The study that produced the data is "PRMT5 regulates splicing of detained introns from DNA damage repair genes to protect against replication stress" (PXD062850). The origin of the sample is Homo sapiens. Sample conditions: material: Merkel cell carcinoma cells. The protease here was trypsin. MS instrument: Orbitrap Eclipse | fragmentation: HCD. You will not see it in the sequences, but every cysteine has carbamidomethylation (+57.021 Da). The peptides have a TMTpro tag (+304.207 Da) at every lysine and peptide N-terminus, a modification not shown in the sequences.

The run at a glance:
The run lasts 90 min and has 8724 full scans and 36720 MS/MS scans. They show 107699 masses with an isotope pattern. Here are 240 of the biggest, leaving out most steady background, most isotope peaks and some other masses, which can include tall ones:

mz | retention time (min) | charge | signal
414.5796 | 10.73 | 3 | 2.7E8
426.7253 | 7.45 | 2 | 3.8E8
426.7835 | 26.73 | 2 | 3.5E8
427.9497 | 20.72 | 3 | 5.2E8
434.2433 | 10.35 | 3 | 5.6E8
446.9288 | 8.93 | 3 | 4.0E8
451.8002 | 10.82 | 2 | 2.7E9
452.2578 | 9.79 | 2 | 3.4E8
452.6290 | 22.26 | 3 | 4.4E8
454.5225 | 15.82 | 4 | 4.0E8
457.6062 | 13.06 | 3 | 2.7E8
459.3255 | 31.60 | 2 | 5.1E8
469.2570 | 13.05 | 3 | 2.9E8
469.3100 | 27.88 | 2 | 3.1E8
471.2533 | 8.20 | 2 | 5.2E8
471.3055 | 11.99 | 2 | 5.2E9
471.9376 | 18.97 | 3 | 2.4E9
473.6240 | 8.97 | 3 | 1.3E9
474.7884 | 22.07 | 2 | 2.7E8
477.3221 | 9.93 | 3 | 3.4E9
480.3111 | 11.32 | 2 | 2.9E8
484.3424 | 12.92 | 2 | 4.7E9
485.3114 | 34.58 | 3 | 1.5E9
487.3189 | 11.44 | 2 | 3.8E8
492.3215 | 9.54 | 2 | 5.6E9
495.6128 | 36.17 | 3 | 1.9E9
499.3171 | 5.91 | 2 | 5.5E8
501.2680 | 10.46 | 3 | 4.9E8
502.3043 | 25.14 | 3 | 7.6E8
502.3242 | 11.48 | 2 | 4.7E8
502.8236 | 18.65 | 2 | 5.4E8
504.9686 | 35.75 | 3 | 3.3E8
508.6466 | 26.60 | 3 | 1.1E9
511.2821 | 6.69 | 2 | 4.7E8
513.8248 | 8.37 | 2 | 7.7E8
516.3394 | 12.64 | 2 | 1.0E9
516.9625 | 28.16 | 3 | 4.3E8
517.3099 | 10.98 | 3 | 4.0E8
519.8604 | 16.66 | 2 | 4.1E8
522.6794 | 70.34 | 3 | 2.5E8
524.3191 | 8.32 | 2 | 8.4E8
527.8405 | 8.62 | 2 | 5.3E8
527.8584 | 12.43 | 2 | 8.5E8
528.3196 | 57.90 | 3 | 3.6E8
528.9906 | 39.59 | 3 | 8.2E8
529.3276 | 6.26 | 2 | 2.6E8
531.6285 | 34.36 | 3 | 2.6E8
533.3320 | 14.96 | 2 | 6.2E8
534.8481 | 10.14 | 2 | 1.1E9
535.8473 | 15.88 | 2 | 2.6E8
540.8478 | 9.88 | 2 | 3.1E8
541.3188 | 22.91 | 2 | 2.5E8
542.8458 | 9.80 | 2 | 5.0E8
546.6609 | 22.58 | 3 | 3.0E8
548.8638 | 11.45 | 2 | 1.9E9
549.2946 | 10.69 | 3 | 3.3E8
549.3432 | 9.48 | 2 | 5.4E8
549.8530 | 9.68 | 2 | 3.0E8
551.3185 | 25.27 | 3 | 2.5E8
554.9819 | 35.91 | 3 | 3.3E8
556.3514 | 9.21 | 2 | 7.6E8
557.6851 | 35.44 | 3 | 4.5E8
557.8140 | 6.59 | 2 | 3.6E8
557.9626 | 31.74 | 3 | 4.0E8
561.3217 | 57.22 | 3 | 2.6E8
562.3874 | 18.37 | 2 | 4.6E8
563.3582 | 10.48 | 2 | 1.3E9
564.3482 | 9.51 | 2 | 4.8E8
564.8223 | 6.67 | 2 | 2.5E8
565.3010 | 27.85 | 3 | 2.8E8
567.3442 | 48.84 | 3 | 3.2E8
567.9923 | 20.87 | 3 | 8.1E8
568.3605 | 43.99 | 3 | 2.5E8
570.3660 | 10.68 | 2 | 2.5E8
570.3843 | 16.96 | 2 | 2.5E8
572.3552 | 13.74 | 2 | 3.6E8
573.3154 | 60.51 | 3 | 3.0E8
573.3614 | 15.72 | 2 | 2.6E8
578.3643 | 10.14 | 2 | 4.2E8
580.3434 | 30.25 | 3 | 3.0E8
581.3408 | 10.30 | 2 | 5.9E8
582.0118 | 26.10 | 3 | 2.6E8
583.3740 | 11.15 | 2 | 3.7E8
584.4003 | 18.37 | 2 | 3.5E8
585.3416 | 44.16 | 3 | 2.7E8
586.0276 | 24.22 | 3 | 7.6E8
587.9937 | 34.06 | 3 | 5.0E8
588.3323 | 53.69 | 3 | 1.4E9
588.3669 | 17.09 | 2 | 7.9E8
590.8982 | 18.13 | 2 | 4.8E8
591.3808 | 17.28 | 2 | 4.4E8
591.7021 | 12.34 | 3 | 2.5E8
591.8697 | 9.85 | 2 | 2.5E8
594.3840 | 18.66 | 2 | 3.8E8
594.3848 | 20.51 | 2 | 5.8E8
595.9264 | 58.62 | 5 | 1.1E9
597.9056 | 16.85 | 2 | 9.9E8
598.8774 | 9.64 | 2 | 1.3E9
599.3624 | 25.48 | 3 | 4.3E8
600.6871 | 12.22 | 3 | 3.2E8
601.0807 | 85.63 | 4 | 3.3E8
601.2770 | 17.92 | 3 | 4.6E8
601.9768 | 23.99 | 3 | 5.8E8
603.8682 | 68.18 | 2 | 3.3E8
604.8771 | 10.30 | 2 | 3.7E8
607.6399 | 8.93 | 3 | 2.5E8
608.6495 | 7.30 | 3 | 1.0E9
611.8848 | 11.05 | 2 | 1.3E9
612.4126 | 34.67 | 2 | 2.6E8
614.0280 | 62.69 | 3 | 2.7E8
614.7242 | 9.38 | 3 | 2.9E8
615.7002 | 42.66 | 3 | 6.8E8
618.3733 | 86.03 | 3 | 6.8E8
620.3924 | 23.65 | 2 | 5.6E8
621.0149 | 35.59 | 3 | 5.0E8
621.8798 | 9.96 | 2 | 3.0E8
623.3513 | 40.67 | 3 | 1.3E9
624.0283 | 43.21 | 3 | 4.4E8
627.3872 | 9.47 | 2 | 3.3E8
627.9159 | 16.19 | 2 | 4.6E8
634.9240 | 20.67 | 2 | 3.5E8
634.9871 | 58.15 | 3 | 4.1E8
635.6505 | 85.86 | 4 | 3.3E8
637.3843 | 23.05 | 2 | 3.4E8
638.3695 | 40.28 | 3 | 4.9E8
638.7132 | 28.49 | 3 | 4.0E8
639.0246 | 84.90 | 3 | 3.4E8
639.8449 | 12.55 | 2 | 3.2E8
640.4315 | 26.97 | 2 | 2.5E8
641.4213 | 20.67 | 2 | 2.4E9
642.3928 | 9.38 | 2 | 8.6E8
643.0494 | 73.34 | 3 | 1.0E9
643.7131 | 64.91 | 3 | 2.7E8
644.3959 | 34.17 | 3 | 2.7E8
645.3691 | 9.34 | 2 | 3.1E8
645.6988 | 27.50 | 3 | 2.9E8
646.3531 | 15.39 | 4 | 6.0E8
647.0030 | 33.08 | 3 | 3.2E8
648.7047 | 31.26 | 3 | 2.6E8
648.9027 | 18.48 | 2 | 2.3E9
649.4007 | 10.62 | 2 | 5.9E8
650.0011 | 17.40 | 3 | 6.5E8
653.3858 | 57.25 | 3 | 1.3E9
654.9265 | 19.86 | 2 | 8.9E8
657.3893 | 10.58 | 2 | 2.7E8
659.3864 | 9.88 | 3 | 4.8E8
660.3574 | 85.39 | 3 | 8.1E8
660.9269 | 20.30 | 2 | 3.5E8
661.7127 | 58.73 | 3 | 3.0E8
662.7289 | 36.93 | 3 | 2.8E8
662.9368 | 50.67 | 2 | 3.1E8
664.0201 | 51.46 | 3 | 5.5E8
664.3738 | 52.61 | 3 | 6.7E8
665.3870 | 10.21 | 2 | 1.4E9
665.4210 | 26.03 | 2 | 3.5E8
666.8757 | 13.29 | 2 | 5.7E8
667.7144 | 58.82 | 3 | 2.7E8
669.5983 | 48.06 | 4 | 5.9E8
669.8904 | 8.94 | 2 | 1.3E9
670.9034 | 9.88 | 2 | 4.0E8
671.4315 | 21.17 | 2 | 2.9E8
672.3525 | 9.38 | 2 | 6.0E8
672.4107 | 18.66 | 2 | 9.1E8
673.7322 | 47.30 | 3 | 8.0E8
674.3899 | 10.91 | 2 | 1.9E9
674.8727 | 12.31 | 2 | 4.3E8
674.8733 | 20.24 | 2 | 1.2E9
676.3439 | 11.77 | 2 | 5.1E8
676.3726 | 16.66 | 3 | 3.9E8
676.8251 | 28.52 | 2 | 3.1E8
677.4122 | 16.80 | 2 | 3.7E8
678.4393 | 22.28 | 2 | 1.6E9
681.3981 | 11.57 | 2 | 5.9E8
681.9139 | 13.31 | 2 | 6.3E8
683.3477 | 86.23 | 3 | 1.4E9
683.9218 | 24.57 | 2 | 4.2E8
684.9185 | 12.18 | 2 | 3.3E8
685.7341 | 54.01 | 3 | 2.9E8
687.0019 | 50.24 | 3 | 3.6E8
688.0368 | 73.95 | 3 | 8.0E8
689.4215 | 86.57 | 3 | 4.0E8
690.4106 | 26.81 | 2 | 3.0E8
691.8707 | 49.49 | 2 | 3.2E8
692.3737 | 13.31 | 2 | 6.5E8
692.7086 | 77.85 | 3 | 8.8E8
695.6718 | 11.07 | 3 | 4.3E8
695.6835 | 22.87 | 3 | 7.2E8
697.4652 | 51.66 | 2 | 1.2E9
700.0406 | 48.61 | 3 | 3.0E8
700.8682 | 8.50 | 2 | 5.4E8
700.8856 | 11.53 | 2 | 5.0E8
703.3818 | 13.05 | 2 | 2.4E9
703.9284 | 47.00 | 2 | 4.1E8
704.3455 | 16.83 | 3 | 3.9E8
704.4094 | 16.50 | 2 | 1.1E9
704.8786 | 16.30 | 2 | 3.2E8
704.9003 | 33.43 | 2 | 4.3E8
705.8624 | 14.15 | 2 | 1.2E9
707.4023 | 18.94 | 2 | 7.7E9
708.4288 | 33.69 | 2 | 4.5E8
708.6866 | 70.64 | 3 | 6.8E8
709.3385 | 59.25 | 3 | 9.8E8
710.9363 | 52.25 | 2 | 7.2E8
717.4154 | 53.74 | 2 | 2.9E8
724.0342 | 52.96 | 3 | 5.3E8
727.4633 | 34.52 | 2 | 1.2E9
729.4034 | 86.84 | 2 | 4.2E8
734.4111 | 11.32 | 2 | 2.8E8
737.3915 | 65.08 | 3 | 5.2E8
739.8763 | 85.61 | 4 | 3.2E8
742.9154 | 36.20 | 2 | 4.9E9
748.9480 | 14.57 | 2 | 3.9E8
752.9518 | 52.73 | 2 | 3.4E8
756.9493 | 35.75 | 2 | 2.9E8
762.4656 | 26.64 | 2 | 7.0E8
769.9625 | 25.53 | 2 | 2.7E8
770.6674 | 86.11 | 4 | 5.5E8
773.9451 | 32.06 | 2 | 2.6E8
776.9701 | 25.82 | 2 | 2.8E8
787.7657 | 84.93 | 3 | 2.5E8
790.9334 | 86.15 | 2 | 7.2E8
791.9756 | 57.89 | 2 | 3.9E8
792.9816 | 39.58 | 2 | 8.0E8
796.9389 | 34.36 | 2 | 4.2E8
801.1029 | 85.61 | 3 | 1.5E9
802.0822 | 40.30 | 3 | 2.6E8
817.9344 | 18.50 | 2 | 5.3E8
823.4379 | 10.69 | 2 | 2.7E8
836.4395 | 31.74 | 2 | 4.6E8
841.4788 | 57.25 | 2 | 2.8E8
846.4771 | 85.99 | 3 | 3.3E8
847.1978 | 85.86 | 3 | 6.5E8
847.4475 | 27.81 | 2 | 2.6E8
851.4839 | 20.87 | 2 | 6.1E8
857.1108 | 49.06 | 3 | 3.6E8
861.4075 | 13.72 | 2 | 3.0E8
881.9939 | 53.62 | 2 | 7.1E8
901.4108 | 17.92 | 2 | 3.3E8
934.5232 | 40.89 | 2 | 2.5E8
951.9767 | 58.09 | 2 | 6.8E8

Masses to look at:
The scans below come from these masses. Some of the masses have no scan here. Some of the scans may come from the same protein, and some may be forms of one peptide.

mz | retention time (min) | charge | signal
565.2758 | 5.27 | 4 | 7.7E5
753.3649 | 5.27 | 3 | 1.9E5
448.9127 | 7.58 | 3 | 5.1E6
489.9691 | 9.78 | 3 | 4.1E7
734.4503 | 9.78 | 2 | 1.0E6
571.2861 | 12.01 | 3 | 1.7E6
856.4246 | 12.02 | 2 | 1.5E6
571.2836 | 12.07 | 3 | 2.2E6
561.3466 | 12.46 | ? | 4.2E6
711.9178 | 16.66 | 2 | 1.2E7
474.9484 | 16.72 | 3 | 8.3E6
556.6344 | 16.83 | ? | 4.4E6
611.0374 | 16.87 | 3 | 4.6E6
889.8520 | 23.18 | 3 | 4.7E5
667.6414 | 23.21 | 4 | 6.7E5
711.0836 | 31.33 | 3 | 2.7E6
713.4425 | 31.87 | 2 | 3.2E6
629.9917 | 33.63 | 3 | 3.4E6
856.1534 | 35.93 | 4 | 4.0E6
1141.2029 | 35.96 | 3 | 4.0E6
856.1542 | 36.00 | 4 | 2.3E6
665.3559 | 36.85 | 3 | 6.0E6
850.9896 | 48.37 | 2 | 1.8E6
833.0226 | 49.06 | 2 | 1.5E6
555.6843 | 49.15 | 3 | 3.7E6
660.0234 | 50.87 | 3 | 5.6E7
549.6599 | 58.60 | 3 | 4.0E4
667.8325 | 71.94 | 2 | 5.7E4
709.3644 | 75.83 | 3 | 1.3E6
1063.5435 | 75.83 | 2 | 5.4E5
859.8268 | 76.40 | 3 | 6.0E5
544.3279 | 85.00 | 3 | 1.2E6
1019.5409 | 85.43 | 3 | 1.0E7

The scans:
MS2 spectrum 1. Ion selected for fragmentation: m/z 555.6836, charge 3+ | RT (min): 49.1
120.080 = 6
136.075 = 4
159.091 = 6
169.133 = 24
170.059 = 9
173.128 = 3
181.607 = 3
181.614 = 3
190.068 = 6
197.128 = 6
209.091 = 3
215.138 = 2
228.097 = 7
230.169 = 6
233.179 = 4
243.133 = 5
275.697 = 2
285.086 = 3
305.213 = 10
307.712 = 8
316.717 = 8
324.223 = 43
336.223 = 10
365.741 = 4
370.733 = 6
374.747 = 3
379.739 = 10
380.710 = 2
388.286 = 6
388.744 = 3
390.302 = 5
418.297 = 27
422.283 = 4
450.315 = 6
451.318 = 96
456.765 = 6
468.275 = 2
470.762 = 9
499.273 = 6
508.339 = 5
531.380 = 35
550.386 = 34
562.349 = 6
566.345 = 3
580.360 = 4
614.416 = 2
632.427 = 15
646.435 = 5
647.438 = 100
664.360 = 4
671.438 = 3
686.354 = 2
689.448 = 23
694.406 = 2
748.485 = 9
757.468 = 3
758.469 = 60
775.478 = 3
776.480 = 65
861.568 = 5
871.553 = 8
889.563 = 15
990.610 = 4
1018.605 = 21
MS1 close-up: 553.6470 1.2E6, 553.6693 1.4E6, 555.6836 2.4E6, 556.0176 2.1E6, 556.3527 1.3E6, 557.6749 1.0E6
Top candidate: LLTGSLEPVK [99%]
Assignments:
- 647.44: y3
- 451.32: y1
- 776.48: b5
- 758.47: b5-H2O
- 324.22: y3(2+)
- 531.38: b2
- 550.39: y2
- 418.30: b1
- 169.13: internal PV-CO
- 689.45: b4
- 1018.61: b7
- 889.56: b6
- 632.43: b3
- 379.74: y4-H2O(2+)
- 305.21: whole tag
- 748.49: a5
- 871.55: b6-H2O
- 197.13: internal PV
- 243.13: internal LE
- 390.30: a1
- 861.57: a6
- 990.61: a7
- 388.74: y4(2+)
- 671.44: b4-H2O
- 275.70: y2(2+)
- 614.42: b3-H2O
- 215.14: internal LT

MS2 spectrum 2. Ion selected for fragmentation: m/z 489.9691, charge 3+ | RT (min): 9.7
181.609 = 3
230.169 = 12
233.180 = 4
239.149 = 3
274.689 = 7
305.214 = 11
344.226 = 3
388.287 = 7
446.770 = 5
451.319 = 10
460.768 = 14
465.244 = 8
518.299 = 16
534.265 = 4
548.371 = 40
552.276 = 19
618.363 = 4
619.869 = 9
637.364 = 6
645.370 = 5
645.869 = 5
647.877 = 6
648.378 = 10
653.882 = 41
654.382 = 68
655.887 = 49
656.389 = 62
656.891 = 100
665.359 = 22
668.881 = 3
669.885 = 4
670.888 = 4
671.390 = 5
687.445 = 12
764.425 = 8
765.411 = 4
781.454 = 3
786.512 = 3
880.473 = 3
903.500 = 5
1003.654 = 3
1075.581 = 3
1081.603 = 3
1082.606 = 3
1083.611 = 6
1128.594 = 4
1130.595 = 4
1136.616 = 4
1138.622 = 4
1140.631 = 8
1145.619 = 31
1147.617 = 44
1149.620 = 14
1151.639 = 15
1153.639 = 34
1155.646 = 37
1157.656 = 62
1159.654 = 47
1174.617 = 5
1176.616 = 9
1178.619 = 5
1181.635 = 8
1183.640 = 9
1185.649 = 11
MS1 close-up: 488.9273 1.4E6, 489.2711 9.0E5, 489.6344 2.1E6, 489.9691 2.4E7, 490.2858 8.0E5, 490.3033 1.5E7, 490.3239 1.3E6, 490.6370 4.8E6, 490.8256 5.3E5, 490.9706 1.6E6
Top candidate: CSLVRPK [99%]
Assignments:
- 548.37: y2
- 665.36: b3
- 552.28: b2
- 460.77: b5(2+)
- 687.45: y3-NH3
- 305.21: whole tag
- 451.32: y1
- 465.24: b1
- 764.43: b4
- 274.69: y2(2+)
- 637.36: a3
- 903.50: b5-NH3
- 534.27: b2-H2O
- 1003.65: y6
- 344.23: y3-NH3(2+)
- 786.51: y4-NH3

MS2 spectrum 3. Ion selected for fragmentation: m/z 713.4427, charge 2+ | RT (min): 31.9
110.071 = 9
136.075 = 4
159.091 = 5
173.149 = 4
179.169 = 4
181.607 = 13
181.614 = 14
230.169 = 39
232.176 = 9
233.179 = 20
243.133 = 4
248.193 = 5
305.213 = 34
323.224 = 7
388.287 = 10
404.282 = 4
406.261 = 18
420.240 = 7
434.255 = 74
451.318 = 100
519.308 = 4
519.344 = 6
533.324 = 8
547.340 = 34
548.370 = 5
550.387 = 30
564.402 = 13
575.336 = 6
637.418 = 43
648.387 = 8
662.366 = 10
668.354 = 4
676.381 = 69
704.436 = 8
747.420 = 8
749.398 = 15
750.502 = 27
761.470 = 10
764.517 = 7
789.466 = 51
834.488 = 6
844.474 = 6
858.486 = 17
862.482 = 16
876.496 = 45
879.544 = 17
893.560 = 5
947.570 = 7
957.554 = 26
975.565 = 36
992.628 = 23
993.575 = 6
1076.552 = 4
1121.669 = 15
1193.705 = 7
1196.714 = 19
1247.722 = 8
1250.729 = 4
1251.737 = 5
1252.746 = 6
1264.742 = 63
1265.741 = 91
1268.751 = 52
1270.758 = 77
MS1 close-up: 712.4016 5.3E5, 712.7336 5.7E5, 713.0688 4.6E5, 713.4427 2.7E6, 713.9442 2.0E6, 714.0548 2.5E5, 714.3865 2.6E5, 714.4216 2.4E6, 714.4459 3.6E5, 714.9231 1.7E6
Top candidate: ELELSVK [85%]
Assignments:
- 451.32: y1
- 434.26: b1
- 676.38: b3
- 789.47: b4
- 876.50: b5
- 637.42: y3
- 975.57: b6
- 305.21: whole tag
- 547.34: b2
- 550.39: y2
- 750.50: y4
- 957.55: b6-H2O
- 992.63: y6
- 406.26: a1
- 858.49: b5-H2O
- 879.54: y5
- 761.47: a4
- 704.44: parent-H2O(2+)
- 648.39: a3
- 947.57: a6
- 519.34: a2
- 243.13: internal LE

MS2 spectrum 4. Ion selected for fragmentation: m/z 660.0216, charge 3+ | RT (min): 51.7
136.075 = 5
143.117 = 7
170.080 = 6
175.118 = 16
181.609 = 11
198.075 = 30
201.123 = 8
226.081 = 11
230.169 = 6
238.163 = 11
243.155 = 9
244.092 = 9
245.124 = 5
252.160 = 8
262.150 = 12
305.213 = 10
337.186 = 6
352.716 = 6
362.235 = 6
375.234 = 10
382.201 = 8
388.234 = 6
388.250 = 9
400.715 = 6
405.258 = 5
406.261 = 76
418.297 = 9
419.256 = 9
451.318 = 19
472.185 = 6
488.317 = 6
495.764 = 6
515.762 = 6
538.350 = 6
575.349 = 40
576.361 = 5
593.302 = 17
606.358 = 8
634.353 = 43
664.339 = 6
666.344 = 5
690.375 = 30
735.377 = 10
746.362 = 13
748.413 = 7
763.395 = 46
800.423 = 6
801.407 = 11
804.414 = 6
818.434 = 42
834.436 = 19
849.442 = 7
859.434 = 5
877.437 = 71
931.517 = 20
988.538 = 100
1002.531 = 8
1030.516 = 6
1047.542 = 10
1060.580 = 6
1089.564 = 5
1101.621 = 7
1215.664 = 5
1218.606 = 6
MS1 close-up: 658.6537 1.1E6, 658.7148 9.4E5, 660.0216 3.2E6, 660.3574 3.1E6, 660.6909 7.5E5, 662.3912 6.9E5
Top candidate: TPMENIGLQDSLLSR [99%]
Assignments:
- 988.54: y9
- 406.26: b1
- 877.44: b5
- 763.40: b4
- 634.35: b3
- 818.43: y7
- 575.35: y5
- 690.38: y6
- 931.52: y8
- 175.12: y1
- 262.15: y2
- 801.41: y7-NH3
- 226.08: internal EN-H2O
- 375.23: y3
- 305.21: whole tag
- 1047.54: b7
- 244.09: internal EN
- 201.12: internal SL
- 606.36: a3
- 1101.62: y10
- 849.44: a5
- 400.72: y7-H2O(2+)
- 488.32: y4
- 472.19: internal PMEN
- 800.42: y7-H2O
- 1030.52: b7-NH3
- 664.34: y12-NH3(2+)
- 245.12: y2-NH3
- 859.43: b5-H2O
- 1215.66: y11

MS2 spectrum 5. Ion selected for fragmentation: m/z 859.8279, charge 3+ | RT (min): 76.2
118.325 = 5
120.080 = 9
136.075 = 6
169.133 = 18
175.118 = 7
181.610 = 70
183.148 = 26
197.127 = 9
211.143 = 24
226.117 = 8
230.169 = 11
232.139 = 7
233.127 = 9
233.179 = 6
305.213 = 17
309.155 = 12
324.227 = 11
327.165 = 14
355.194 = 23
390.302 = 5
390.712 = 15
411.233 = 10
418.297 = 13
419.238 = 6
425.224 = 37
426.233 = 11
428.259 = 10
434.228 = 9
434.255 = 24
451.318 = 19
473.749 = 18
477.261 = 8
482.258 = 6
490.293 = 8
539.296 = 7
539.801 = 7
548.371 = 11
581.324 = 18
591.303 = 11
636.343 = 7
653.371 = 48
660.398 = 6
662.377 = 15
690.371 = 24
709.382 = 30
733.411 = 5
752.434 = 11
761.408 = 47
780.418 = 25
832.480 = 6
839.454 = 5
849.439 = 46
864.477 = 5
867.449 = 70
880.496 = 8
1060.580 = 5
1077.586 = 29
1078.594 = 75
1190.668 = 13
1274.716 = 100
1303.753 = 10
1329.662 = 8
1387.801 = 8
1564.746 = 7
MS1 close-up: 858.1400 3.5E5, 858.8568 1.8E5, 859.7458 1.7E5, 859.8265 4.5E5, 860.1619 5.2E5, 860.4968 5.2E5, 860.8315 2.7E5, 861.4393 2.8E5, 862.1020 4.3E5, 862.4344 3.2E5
Top candidate: EFQASPLLLPVPTQVPQPVGR [99%]
Assignments:
- 1274.72: y12
- 1078.59: y10
- 867.45: b5
- 653.37: y6
- 849.44: b5-H2O
- 709.38: b3
- 1077.59: b7
- 183.15: internal PL-CO
- 780.42: b4
- 434.26: b1
- 211.14: internal PL
- 581.32: b2
- 169.13: internal PV-CO
- 305.21: whole tag
- 327.17: internal PTQ
- 1190.67: b8
- 309.16: internal PTQ-H2O
- 752.43: y7
- 426.23: internal VPTQ
- 324.23: internal PLL
- 428.26: y4
- 1303.75: b9
- 411.23: y4-NH3
- 197.13: internal PV
- 120.08: imm. F
- 880.50: y8
- 1387.80: y13
- 226.12: internal PQ
- 539.80: y10(2+)
- 636.34: y6-NH3
- 175.12: y1
- 232.14: y2
- 539.30: y5-NH3
- 839.45: a5

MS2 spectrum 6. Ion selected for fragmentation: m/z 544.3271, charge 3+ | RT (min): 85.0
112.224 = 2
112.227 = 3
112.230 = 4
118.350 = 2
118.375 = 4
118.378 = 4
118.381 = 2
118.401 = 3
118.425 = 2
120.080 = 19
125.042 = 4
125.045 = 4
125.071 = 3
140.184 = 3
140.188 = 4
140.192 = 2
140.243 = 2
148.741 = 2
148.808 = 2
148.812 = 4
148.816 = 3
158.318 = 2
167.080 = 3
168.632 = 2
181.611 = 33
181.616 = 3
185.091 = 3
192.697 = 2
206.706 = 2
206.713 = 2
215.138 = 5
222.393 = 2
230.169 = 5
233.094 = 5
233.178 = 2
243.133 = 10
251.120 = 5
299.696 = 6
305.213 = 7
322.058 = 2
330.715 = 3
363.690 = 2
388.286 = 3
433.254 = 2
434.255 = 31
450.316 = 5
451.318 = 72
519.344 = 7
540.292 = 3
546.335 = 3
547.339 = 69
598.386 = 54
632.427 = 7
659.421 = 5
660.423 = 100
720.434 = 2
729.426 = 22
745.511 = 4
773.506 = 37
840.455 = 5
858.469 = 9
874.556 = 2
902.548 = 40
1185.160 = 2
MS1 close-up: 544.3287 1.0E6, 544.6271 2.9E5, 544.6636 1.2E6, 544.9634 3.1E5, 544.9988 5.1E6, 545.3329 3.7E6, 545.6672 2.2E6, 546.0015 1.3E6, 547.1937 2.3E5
Top candidate: EILLEMFK [99%]
Assignments:
- 660.42: b3
- 451.32: y1
- 547.34: b2
- 598.39: y2
- 902.55: b5
- 773.51: b4
- 434.26: b1
- 729.43: y3
- 120.08: imm. F
- 243.13: internal LE
- 858.47: y4
- 305.21: whole tag
- 519.34: a2
- 632.43: a3
- 299.70: y2(2+)
- 215.14: internal LE-CO
- 840.46: y4-H2O
- 745.51: a4
- 874.56: a5

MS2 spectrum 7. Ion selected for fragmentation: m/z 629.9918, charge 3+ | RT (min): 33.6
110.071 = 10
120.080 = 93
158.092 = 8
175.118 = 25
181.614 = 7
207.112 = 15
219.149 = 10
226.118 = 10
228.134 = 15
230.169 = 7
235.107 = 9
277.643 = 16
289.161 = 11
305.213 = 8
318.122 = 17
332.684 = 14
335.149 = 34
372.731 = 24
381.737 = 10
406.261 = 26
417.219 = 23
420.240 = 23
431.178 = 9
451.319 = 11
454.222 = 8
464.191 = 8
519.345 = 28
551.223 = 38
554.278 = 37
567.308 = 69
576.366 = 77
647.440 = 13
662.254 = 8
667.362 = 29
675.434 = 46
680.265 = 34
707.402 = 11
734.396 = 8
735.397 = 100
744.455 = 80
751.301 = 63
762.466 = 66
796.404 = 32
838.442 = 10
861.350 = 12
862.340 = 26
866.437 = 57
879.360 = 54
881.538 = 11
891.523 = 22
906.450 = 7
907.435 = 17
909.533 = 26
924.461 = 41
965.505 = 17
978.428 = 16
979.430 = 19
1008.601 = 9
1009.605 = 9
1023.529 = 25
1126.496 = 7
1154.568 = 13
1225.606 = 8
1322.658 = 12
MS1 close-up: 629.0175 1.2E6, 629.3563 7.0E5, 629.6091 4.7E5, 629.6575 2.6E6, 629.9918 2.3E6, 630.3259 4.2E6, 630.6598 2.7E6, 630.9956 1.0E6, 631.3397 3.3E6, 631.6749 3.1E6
Top candidate: TLGVSFVQAESECR via the M+1 peak [99%]
Assignments:
- 120.08: imm. F
- 744.46: b5-H2O
- 576.37: b3
- 762.47: b5
- 751.30: y6
- 879.36: y7
- 675.43: b4
- 551.22: y4
- 680.27: y5
- 335.15: y2
- 519.35: b2
- 862.34: y7-NH3
- 406.26: b1
- 909.53: b6
- 175.12: y1
- 891.52: b6-H2O
- 979.43: y8 13C
- 318.12: y2-NH3
- 978.43: y8
- 207.11: internal SF-CO
- 228.13: internal VQ
- 647.44: a4
- 861.35: y7-H2O
- 881.54: a6
- 431.18: y7-H2O(2+)
- 1009.61: b7 13C
- 1008.60: b7
- 235.11: internal SF
- 662.25: y5-H2O
- 464.19: y3
- 305.21: whole tag
- 158.09: y1-NH3

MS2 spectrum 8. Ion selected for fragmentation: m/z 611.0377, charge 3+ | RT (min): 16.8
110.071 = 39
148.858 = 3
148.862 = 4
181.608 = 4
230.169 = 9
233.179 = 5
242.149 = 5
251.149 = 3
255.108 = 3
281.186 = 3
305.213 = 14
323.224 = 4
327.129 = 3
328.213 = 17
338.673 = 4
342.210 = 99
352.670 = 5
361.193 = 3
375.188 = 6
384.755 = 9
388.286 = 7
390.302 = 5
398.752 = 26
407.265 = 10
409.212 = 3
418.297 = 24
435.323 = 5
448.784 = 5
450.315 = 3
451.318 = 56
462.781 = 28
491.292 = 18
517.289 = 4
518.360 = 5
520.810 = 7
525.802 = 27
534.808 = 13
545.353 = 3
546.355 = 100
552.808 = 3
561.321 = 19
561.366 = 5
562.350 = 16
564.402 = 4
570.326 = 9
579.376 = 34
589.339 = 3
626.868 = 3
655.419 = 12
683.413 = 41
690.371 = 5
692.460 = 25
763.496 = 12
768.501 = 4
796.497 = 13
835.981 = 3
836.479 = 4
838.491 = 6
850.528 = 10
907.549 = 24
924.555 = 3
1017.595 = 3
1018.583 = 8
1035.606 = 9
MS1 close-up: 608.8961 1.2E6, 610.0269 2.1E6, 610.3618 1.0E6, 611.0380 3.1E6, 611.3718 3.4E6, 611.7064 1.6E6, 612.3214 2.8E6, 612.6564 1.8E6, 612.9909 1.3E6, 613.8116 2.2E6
Top candidate: LQHLQGSALQK [99%]
Assignments:
- 546.36: b2
- 342.21: b3(2+)
- 451.32: y1
- 683.41: b3
- 110.07: imm. H
- 579.38: y2
- 462.78: b5(2+)
- 525.80: b7-H2O(2+)
- 398.75: b4(2+)
- 692.46: y3
- 418.30: b1
- 907.55: y6
- 561.32: b8-H2O(2+)
- 491.29: b6(2+)
- 562.35: y2-NH3
- 305.21: whole tag
- 796.50: b4
- 534.81: b7(2+)
- 655.42: a3
- 763.50: y4
- 850.53: y5
- 570.33: b8(2+)
- 1035.61: y7
- 1018.58: y7-NH3
- 390.30: a1
- 518.36: a2
- 242.15: internal LQ
- 561.37: y2-H2O
- 768.50: a4
- 924.56: b5
- 251.15: internal HL
- 1017.60: y7-H2O
- 626.87: b9(2+)

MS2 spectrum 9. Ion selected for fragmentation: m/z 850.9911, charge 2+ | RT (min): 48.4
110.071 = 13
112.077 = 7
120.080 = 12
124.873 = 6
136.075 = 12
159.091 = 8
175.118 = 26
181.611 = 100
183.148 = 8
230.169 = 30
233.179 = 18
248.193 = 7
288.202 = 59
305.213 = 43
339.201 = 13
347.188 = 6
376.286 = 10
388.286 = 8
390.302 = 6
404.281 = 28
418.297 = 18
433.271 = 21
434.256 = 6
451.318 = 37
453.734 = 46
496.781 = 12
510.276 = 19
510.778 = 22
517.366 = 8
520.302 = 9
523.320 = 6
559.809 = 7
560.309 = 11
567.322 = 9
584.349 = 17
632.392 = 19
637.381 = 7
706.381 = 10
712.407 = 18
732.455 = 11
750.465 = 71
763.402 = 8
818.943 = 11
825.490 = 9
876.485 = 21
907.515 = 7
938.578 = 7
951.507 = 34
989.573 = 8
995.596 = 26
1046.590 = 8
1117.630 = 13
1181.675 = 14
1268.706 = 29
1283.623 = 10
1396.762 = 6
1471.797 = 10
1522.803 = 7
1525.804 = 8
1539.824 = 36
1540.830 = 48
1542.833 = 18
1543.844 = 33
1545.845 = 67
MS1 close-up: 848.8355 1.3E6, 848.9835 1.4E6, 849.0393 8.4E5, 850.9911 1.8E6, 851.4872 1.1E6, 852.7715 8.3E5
Top candidate: QSWGLLGAPIQAR [99%]
Assignments:
- 305.21: whole tag
- 1268.71: y12
- 175.12: y1
- 995.60: y10
- 433.27: b1
- 876.49: b5
- 712.41: y7
- 584.35: y5
- 1181.68: y11
- 339.20: internal PIQ
- 1117.63: b8
- 706.38: b3
- 567.32: y5-NH3
- 825.49: y8
- 520.30: b2
- 989.57: b6
- 1046.59: b7
- 763.40: b4
- 159.09: imm. W
- 938.58: y9

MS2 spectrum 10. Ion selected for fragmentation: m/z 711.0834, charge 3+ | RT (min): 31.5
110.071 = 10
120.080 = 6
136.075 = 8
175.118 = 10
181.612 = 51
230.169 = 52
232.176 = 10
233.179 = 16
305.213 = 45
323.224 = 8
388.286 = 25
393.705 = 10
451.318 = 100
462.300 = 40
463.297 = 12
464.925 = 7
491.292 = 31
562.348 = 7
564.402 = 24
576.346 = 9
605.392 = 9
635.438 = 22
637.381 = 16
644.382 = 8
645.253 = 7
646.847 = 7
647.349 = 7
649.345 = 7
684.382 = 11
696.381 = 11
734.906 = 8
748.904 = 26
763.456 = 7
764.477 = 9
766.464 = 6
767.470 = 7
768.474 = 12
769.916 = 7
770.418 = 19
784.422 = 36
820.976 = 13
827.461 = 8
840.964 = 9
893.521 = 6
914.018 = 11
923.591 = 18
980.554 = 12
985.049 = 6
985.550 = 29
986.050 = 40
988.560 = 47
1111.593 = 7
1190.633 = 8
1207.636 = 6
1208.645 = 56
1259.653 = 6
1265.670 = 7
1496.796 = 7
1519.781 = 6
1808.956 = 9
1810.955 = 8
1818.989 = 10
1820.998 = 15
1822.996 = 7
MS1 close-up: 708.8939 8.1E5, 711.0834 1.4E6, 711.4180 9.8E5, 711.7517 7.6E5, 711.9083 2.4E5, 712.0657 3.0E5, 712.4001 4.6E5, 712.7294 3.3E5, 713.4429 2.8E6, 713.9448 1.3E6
Top candidate: WKPMSEEAIK [99%]
Assignments:
- 451.32: y1
- 1208.65: y8
- 305.21: whole tag
- 462.30: b2(2+)
- 784.42: b8(2+)
- 491.29: b1
- 748.90: b7(2+)
- 564.40: y2
- 635.44: y3
- 923.59: b2
- 820.98: y9(2+)
- 980.55: y6
- 463.30: a1
- 684.38: b6(2+)
- 576.35: b4(2+)
- 764.48: y4
- 840.96: b9(2+)
- 1190.63: y8-H2O
- 1496.80: b7
- 1111.59: y7
- 645.25: internal PMSEEA
- 893.52: y5

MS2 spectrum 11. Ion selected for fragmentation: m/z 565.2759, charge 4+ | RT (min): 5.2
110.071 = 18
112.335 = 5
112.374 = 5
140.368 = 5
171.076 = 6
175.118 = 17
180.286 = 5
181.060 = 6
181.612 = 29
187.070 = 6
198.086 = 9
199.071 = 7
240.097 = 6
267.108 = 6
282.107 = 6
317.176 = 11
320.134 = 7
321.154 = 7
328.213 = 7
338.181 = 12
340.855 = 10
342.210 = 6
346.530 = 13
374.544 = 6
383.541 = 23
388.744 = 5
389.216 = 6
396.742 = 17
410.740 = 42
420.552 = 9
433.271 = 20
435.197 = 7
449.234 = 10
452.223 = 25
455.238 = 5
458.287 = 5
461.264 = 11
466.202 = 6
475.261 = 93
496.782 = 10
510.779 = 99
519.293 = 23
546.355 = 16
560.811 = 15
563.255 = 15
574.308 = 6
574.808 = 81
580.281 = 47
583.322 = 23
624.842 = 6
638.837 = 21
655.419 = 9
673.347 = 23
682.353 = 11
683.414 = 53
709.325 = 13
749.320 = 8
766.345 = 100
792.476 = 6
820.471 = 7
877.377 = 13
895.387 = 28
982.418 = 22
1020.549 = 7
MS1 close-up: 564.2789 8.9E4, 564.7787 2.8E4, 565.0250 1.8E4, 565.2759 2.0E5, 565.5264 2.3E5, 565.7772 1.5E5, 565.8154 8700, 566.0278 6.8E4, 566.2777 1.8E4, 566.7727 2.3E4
Top candidate: QLHHEAQQSEGEQNYR [99%]
Assignments:
- 766.35: y6
- 510.78: b6(2+)
- 475.26: b5(2+)
- 574.81: b7(2+)
- 683.41: b3
- 580.28: y4
- 410.74: b4(2+)
- 895.39: y7
- 452.22: y3
- 383.54: b7(3+)
- 673.35: b9-H2O(2+)
- 982.42: y8
- 638.84: b8(2+)
- 433.27: b1
- 110.07: imm. H
- 175.12: y1
- 546.36: b2
- 563.26: y4-NH3
- 877.38: y7-H2O
- 709.33: y5
- 338.18: y2
- 682.35: b9(2+)
- 317.18: b5(3+)
- 340.86: b6(3+)
- 655.42: a3
- 749.32: y6-NH3
- 820.47: b4
- 1020.55: b6
- 435.20: y3-NH3
- 321.15: y2-NH3
- 267.11: internal HE
- 466.20: internal HEAQ
- 792.48: a4
- 187.07: internal EG
- 342.21: b3(2+)
- 455.24: b9(3+)

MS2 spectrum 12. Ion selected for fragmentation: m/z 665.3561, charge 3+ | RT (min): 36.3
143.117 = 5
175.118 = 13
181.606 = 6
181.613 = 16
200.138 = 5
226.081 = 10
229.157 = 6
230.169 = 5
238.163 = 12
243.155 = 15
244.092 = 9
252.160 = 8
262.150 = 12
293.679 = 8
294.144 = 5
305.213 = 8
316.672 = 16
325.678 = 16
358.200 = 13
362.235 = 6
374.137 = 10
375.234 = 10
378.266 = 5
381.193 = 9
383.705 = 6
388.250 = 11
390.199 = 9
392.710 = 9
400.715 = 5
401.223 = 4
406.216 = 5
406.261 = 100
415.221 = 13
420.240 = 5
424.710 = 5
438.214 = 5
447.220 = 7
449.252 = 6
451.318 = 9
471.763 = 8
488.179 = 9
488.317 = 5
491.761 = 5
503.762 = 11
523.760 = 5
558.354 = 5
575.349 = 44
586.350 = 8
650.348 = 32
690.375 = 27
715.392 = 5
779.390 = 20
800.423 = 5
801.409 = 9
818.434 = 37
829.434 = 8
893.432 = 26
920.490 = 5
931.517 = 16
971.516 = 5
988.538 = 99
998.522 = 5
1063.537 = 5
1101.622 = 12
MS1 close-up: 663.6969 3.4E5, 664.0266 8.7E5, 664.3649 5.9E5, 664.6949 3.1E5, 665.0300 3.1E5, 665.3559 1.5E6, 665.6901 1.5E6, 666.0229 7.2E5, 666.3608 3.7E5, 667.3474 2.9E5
Relative to scan 4, the neutral mass is about 16.00 Da heavier. Shared peaks include scan 4's y3, y4, y5, y6, y7, y8, y9 and y10. Shifted by that mass: that scan's b3 to 650.35, b4 to 779.39, b5 to 893.43, b7 to 1063.54.
Top candidate: TPM(+15.99)ENIGLQDSLLSR [99%]
Assignments:
- 406.26: b1
- 988.54: y9
- 575.35: y5
- 818.43: y7
- 650.35: b3
- 690.38: y6
- 893.43: b5
- 779.39: b4
- 931.52: y8
- 175.12: y1
- 1101.62: y10
- 262.15: y2
- 375.23: y3
- 226.08: internal EN-H2O
- 374.14: internal PM(+15.99)E
- 244.09: internal EN
- 488.18: internal PM(+15.99)EN
- 801.41: y7-NH3
- 829.43: b5-CH4SO
- 305.21: whole tag
- 586.35: b3-CH4SO
- 971.52: y9-NH3
- 378.27: a1
- 1063.54: b7
- 715.39: b4-CH4SO
- 488.32: y4
- 400.72: y7-H2O(2+)
- 800.42: y7-H2O

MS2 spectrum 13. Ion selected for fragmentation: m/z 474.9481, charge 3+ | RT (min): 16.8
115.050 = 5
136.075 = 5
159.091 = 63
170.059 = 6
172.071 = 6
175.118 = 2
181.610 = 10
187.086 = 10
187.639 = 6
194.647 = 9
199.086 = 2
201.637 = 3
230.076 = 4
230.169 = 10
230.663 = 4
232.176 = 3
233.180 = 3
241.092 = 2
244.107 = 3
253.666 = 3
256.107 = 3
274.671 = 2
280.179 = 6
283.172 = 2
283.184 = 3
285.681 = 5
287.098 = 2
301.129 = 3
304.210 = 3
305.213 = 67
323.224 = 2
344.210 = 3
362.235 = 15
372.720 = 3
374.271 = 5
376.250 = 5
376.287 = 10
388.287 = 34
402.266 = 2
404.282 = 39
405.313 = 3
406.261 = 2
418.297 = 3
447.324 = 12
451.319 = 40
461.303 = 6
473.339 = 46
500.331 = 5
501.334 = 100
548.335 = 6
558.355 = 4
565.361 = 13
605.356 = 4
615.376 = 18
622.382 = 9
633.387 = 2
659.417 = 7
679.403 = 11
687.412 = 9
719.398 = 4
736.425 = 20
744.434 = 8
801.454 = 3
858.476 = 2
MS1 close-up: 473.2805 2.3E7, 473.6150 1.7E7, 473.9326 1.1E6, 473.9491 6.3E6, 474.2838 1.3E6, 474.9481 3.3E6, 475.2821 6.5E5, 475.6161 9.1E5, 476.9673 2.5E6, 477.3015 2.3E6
Top candidate: PVWGGGNK [99%]
Assignments:
- 501.33: b2
- 305.21: whole tag
- 159.09: imm. W
- 473.34: a2
- 451.32: y1
- 736.43: y5
- 565.36: y2
- 679.40: y4
- 687.41: b3
- 622.38: y3
- 744.43: b4
- 659.42: a3
- 548.34: y2-NH3
- 172.07: internal GN
- 374.27: a1
- 115.05: internal GG
- 719.40: y5-NH3
- 605.36: y3-NH3
- 283.18: y2(2+)
- 801.45: b5
- 244.11: internal WG
- 301.13: internal WGG
- 402.27: b1
- 858.48: b6
- 274.67: y2-NH3(2+)

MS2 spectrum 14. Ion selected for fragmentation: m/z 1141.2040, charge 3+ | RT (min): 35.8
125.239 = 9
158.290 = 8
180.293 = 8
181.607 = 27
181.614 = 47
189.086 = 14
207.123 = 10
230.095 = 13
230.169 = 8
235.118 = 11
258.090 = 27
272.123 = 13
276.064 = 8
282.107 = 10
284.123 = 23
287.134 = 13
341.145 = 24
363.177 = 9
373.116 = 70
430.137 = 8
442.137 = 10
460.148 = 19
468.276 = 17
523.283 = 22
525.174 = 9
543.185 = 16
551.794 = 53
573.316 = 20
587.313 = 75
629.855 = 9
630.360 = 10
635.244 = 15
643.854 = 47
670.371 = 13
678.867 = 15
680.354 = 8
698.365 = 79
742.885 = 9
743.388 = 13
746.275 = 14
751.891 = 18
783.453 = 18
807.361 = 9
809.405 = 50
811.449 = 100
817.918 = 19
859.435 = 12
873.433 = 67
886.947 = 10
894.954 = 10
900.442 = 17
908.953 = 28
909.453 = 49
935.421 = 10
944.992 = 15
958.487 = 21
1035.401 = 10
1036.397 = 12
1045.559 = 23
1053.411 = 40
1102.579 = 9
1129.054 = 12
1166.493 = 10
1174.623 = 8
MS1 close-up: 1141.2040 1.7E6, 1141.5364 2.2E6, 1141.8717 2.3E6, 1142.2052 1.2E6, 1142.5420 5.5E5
Top candidate: YTELPHGAISEDQAVGPADIPCDSTGQTST [90%]
Assignments:
- 811.45: b4
- 698.37: b3
- 587.31: b8(2+)
- 373.12: internal PCD
- 873.43: b13(2+)
- 551.79: b7(2+)
- 809.41: b12(2+)
- 909.45: b14(2+) 13C
- 643.85: b9(2+)
- 1053.41: y10
- 908.95: b14(2+)
- 258.09: internal PC
- 341.15: internal GPAD
- 284.12: internal PAD
- 1045.56: b6
- 523.28: b6(2+)
- 958.49: b15(2+)
- 460.15: internal PCDS
- 751.89: b11(2+)
- 783.45: a4
- 468.28: b1
- 900.44: b14-NH3(2+)
- 189.09: y2-H2O
- 230.10: internal PC-CO
- 743.39: b11-H2O(2+) 13C
- 287.13: internal TGQ
- 670.37: a3
- 1036.40: y10-H2O 13C
- 235.12: internal PH
- 1166.49: y11
- 207.12: internal PH-CO
- 1035.40: y10-H2O
- 363.18: internal PHGA
- 742.89: b11-H2O(2+)
- 1102.58: b7
- 680.35: b3-H2O
- 276.06: internal CD

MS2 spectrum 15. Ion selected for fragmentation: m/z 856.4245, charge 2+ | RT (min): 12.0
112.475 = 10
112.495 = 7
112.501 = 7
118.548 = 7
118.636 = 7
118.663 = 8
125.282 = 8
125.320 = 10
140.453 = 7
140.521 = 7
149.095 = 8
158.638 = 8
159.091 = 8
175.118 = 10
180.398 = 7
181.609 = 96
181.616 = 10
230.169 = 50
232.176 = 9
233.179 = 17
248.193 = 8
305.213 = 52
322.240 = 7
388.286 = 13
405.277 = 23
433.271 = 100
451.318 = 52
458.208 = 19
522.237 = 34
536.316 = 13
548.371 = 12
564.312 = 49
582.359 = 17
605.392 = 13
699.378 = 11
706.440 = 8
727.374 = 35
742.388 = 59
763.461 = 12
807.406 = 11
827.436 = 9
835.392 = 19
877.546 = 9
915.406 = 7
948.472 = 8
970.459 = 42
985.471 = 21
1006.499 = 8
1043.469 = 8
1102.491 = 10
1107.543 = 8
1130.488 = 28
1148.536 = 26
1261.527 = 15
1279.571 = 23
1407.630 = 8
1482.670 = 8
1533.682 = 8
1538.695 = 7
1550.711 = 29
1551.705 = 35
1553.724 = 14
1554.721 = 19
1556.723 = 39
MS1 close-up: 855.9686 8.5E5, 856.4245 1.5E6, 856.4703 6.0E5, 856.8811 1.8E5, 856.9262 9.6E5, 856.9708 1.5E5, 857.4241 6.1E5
Top candidate: QMYQDCMK [99%]
Assignments:
- 433.27: b1
- 742.39: y3
- 451.32: y1
- 305.21: whole tag
- 564.31: b2
- 970.46: b5
- 727.37: b3
- 1130.49: b6
- 1148.54: y6
- 1279.57: y7
- 405.28: a1
- 985.47: y5
- 582.36: y2
- 1261.53: b7
- 536.32: a2
- 699.38: a3
- 1102.49: a6

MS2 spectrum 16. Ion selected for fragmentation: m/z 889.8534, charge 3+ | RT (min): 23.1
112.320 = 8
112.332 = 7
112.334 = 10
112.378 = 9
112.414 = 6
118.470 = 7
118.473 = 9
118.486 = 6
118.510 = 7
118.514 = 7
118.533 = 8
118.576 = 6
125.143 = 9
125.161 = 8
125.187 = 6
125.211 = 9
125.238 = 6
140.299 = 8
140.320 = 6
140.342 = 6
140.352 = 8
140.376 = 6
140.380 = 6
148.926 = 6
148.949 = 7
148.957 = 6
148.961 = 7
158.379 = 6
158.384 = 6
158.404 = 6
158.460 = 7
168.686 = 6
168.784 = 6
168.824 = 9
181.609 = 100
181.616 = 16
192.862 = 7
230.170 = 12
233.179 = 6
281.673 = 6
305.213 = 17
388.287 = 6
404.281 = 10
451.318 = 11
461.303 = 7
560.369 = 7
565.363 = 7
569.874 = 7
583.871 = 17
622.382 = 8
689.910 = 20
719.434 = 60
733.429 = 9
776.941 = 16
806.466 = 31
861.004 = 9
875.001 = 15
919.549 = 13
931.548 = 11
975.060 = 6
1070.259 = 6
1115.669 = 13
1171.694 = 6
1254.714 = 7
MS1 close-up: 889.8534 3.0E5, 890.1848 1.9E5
Top candidate: VGVSSKPDSSPVLSPGNK [99%]
Assignments:
- 719.43: y4
- 806.47: y5
- 689.91: b8(2+)
- 305.21: whole tag
- 583.87: b6(2+)
- 776.94: b10(2+)
- 875.00: b12(2+)
- 919.55: y6
- 1115.67: y8
- 451.32: y1
- 931.55: b13(2+)
- 404.28: b1
- 733.43: b9(2+)
- 622.38: y3
- 565.36: y2
- 560.37: b3
- 461.30: b2
- 975.06: b14(2+)

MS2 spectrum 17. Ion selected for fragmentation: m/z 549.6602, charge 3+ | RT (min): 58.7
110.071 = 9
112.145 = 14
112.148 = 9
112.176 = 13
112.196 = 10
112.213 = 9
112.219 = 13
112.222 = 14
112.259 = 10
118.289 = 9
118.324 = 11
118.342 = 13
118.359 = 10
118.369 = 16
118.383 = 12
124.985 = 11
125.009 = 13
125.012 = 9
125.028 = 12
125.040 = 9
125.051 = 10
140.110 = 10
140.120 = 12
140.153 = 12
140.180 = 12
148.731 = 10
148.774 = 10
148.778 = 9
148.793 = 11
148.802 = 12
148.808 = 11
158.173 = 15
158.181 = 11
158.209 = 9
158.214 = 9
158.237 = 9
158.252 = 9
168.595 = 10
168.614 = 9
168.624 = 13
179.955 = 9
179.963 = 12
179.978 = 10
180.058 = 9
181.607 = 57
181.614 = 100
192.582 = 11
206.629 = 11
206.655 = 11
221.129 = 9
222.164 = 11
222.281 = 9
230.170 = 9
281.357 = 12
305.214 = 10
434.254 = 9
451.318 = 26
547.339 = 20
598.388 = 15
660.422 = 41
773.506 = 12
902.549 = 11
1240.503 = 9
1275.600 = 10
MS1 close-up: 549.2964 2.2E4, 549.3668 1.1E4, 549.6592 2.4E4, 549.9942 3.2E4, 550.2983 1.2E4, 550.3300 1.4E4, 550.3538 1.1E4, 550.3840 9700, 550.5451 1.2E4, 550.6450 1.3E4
Against scan 6, this peptide measures about 16.00 Da heavier. Shared peaks include that scan's b1, b2, b3, b4, b5, y1 and y2.
Top candidate: EILLEM(+15.99)FK [99%]
Assignments:
- 660.42: b3
- 451.32: y1
- 547.34: b2
- 598.39: y2
- 773.51: b4
- 902.55: b5
- 305.21: whole tag
- 434.25: b1

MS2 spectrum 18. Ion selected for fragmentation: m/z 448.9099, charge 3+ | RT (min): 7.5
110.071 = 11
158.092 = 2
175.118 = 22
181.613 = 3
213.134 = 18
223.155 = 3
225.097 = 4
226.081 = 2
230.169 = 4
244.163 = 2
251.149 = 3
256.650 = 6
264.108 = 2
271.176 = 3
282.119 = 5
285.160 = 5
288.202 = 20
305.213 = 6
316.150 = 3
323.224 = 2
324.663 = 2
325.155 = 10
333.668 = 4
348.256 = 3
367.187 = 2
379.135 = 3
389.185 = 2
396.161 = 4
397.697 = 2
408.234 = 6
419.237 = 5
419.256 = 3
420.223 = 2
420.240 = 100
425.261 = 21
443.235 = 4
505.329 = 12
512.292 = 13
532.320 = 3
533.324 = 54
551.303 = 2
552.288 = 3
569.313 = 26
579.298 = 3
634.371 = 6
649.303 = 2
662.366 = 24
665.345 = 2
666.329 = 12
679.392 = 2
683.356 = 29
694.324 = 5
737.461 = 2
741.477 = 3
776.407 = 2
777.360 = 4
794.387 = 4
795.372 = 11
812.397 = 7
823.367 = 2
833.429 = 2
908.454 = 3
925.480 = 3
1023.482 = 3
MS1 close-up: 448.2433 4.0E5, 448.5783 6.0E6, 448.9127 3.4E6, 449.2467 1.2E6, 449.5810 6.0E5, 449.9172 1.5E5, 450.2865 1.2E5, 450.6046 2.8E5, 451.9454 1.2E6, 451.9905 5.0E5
Top candidate: DLENGSHIR [99%]
Assignments:
- 420.24: b1
- 533.32: b2
- 683.36: y6
- 569.31: y5
- 662.37: b3
- 175.12: y1
- 425.26: y3
- 288.20: y2
- 213.13: y3(2+)
- 512.29: y4
- 505.33: a2
- 666.33: y6-NH3
- 110.07: imm. H
- 795.37: y7-NH3
- 812.40: y7
- 256.65: y4(2+)
- 305.21: whole tag
- 408.23: y3-NH3
- 634.37: a3
- 285.16: y5(2+)
- 282.12: internal GSH
- 333.67: y6-NH3(2+)
- 443.24: parent-NH3(3+)
- 794.39: y7-H2O
- 396.16: internal NGSH
- 225.10: internal SH
- 908.45: y8-NH3
- 925.48: y8
- 223.16: internal HI-CO
- 251.15: internal HI
- 552.29: y5-NH3
- 271.18: y2-NH3
- 551.30: y5-H2O
- 665.35: y6-H2O
- 776.41: b4
- 158.09: y1-NH3
- 264.11: internal GSH-H2O
- 833.43: b5
- 397.70: y7-H2O(2+)

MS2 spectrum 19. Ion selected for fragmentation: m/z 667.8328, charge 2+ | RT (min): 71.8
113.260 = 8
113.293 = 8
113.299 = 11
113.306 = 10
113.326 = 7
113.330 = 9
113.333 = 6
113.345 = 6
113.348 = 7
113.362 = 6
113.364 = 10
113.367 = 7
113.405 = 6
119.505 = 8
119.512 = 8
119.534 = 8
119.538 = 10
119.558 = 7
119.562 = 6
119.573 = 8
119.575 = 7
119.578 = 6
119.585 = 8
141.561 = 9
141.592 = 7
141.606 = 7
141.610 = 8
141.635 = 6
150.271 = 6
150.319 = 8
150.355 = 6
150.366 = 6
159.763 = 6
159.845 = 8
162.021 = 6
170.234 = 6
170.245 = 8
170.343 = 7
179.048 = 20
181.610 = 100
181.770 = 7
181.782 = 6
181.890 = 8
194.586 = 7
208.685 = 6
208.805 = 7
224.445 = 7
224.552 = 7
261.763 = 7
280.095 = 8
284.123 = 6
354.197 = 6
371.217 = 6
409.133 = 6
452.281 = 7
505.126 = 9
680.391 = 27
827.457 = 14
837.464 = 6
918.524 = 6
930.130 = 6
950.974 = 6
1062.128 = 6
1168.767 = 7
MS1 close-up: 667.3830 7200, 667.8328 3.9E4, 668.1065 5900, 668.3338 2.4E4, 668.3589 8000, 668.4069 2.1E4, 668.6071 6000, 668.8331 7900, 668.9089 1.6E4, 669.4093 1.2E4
Top candidate: FIDFIDTC [70%]
Assignments:
- 680.39: b3
- 179.05: y1
- 827.46: b4
- 280.10: y2
- 452.28: b1

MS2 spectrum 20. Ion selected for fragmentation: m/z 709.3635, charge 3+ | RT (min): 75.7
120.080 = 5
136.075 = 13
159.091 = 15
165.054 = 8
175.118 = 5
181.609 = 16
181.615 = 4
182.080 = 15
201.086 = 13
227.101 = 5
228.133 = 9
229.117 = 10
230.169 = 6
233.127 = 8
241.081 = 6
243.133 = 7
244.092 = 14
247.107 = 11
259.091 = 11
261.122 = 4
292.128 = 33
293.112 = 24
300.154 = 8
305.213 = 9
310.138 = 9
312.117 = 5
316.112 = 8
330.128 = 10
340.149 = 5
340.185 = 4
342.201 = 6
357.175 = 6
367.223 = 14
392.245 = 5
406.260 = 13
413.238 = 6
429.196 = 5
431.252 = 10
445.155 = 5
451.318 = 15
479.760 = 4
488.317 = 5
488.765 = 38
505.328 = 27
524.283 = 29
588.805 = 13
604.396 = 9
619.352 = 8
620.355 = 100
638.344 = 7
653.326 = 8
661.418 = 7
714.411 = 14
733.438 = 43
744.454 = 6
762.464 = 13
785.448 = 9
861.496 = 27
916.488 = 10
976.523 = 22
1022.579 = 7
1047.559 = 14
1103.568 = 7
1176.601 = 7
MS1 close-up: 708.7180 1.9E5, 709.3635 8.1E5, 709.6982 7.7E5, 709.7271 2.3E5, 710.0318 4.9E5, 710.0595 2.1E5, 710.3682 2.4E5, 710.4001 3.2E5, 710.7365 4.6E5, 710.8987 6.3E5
Top candidate: TVDLQDAEEAVELVQY [99%]
Assignments:
- 620.36: b3
- 733.44: b4
- 292.13: y2-H2O
- 505.33: b2
- 861.50: b5
- 293.11: y2-NH3
- 976.52: b6
- 182.08: y1
- 1047.56: b7
- 136.08: imm. Y
- 406.26: b1
- 330.13: internal AEE
- 305.21: whole tag
- 310.14: y2
- 300.15: internal EAV
- 316.11: internal DAE
- 1176.60: b8
- 357.18: internal DLQ
- 413.24: internal AVEL
- 342.20: internal VEL
- 445.16: internal DAEE
- 312.12: internal AEE-H2O
- 429.20: internal EEAV

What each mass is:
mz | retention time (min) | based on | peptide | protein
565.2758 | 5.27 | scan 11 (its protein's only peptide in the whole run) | QLHHEAQQSEGEQNYR | PMS2 (rests on one peptide)
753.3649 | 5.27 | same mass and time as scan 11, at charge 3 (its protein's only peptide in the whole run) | QLHHEAQQSEGEQNYR | PMS2 (rests on one peptide)
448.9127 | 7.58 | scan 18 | DLENGSHIR | MCM3
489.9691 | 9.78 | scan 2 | CSLVRPK | MCM3
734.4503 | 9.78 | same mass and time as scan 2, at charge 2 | CSLVRPK | MCM3
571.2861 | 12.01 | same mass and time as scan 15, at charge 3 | QMYQDCMK | IRF2BPL
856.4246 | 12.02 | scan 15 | QMYQDCMK | IRF2BPL
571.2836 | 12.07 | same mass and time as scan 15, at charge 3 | QMYQDCMK | IRF2BPL
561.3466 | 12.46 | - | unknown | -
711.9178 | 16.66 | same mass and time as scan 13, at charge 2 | PVWGGGNK | CSRP2
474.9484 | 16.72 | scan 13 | PVWGGGNK | CSRP2
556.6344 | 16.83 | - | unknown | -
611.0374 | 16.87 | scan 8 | LQHLQGSALQK | CCDC22
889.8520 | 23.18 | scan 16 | VGVSSKPDSSPVLSPGNK | MINK1
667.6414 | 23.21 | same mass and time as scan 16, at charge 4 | VGVSSKPDSSPVLSPGNK | MINK1
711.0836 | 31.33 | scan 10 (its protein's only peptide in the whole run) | WKPMSEEAIK | CEP76 (rests on one peptide)
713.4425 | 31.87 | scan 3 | ELELSVK | MTERF3 (or a close relative)
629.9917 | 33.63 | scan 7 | TLGVSFVQAESECR via the M+1 peak | CCDC22
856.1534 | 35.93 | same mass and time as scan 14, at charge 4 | YTELPHGAISEDQAVGPADIPCDSTGQTST | DCTPP1
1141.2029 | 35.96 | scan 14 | YTELPHGAISEDQAVGPADIPCDSTGQTST | DCTPP1
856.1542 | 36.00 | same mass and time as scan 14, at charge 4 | YTELPHGAISEDQAVGPADIPCDSTGQTST | DCTPP1
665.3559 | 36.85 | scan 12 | TPM(+15.99)ENIGLQDSLLSR | MCM3
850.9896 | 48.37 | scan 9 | QSWGLLGAPIQAR | CCDC22
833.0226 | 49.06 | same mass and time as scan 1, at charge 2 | LLTGSLEPVK | MTERF3
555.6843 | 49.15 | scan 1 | LLTGSLEPVK | MTERF3
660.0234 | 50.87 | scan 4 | TPMENIGLQDSLLSR | MCM3
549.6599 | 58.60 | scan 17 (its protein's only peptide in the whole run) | EILLEM(+15.99)FK | TARS3 (rests on one peptide)
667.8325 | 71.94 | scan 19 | FIDFIDTC (uncertain) | MINK1, if the peptide is right
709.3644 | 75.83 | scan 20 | TVDLQDAEEAVELVQY | MCM3
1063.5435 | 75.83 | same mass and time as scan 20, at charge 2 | TVDLQDAEEAVELVQY | MCM3
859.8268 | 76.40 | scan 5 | EFQASPLLLPVPTQVPQPVGR | CCDC22
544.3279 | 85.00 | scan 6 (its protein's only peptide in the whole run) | EILLEMFK | TARS3 (rests on one peptide)
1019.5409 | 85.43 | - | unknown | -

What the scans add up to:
- Scans 1 and 3: 2 peptides of Transcription termination factor 3, mitochondrial (MTERF3, Q96E29). These scans cover residues 268-274 and 286-295 of its 417 residues. 1 of the peptides could also come from a close relative.
- Scans 2, 4, 12, 18 and 20: 4 peptides of DNA replication licensing factor MCM3 (MCM3, P25205). These scans cover residues 134-140, 328-336, 464-478 and 636-651 of its 808 residues.
- Scans 5, 7, 8 and 9: 4 peptides of Coiled-coil domain-containing protein 22 (CCDC22, O60826). These scans cover residues 152-162, 182-202, 258-270 and 357-370 of its 627 residues.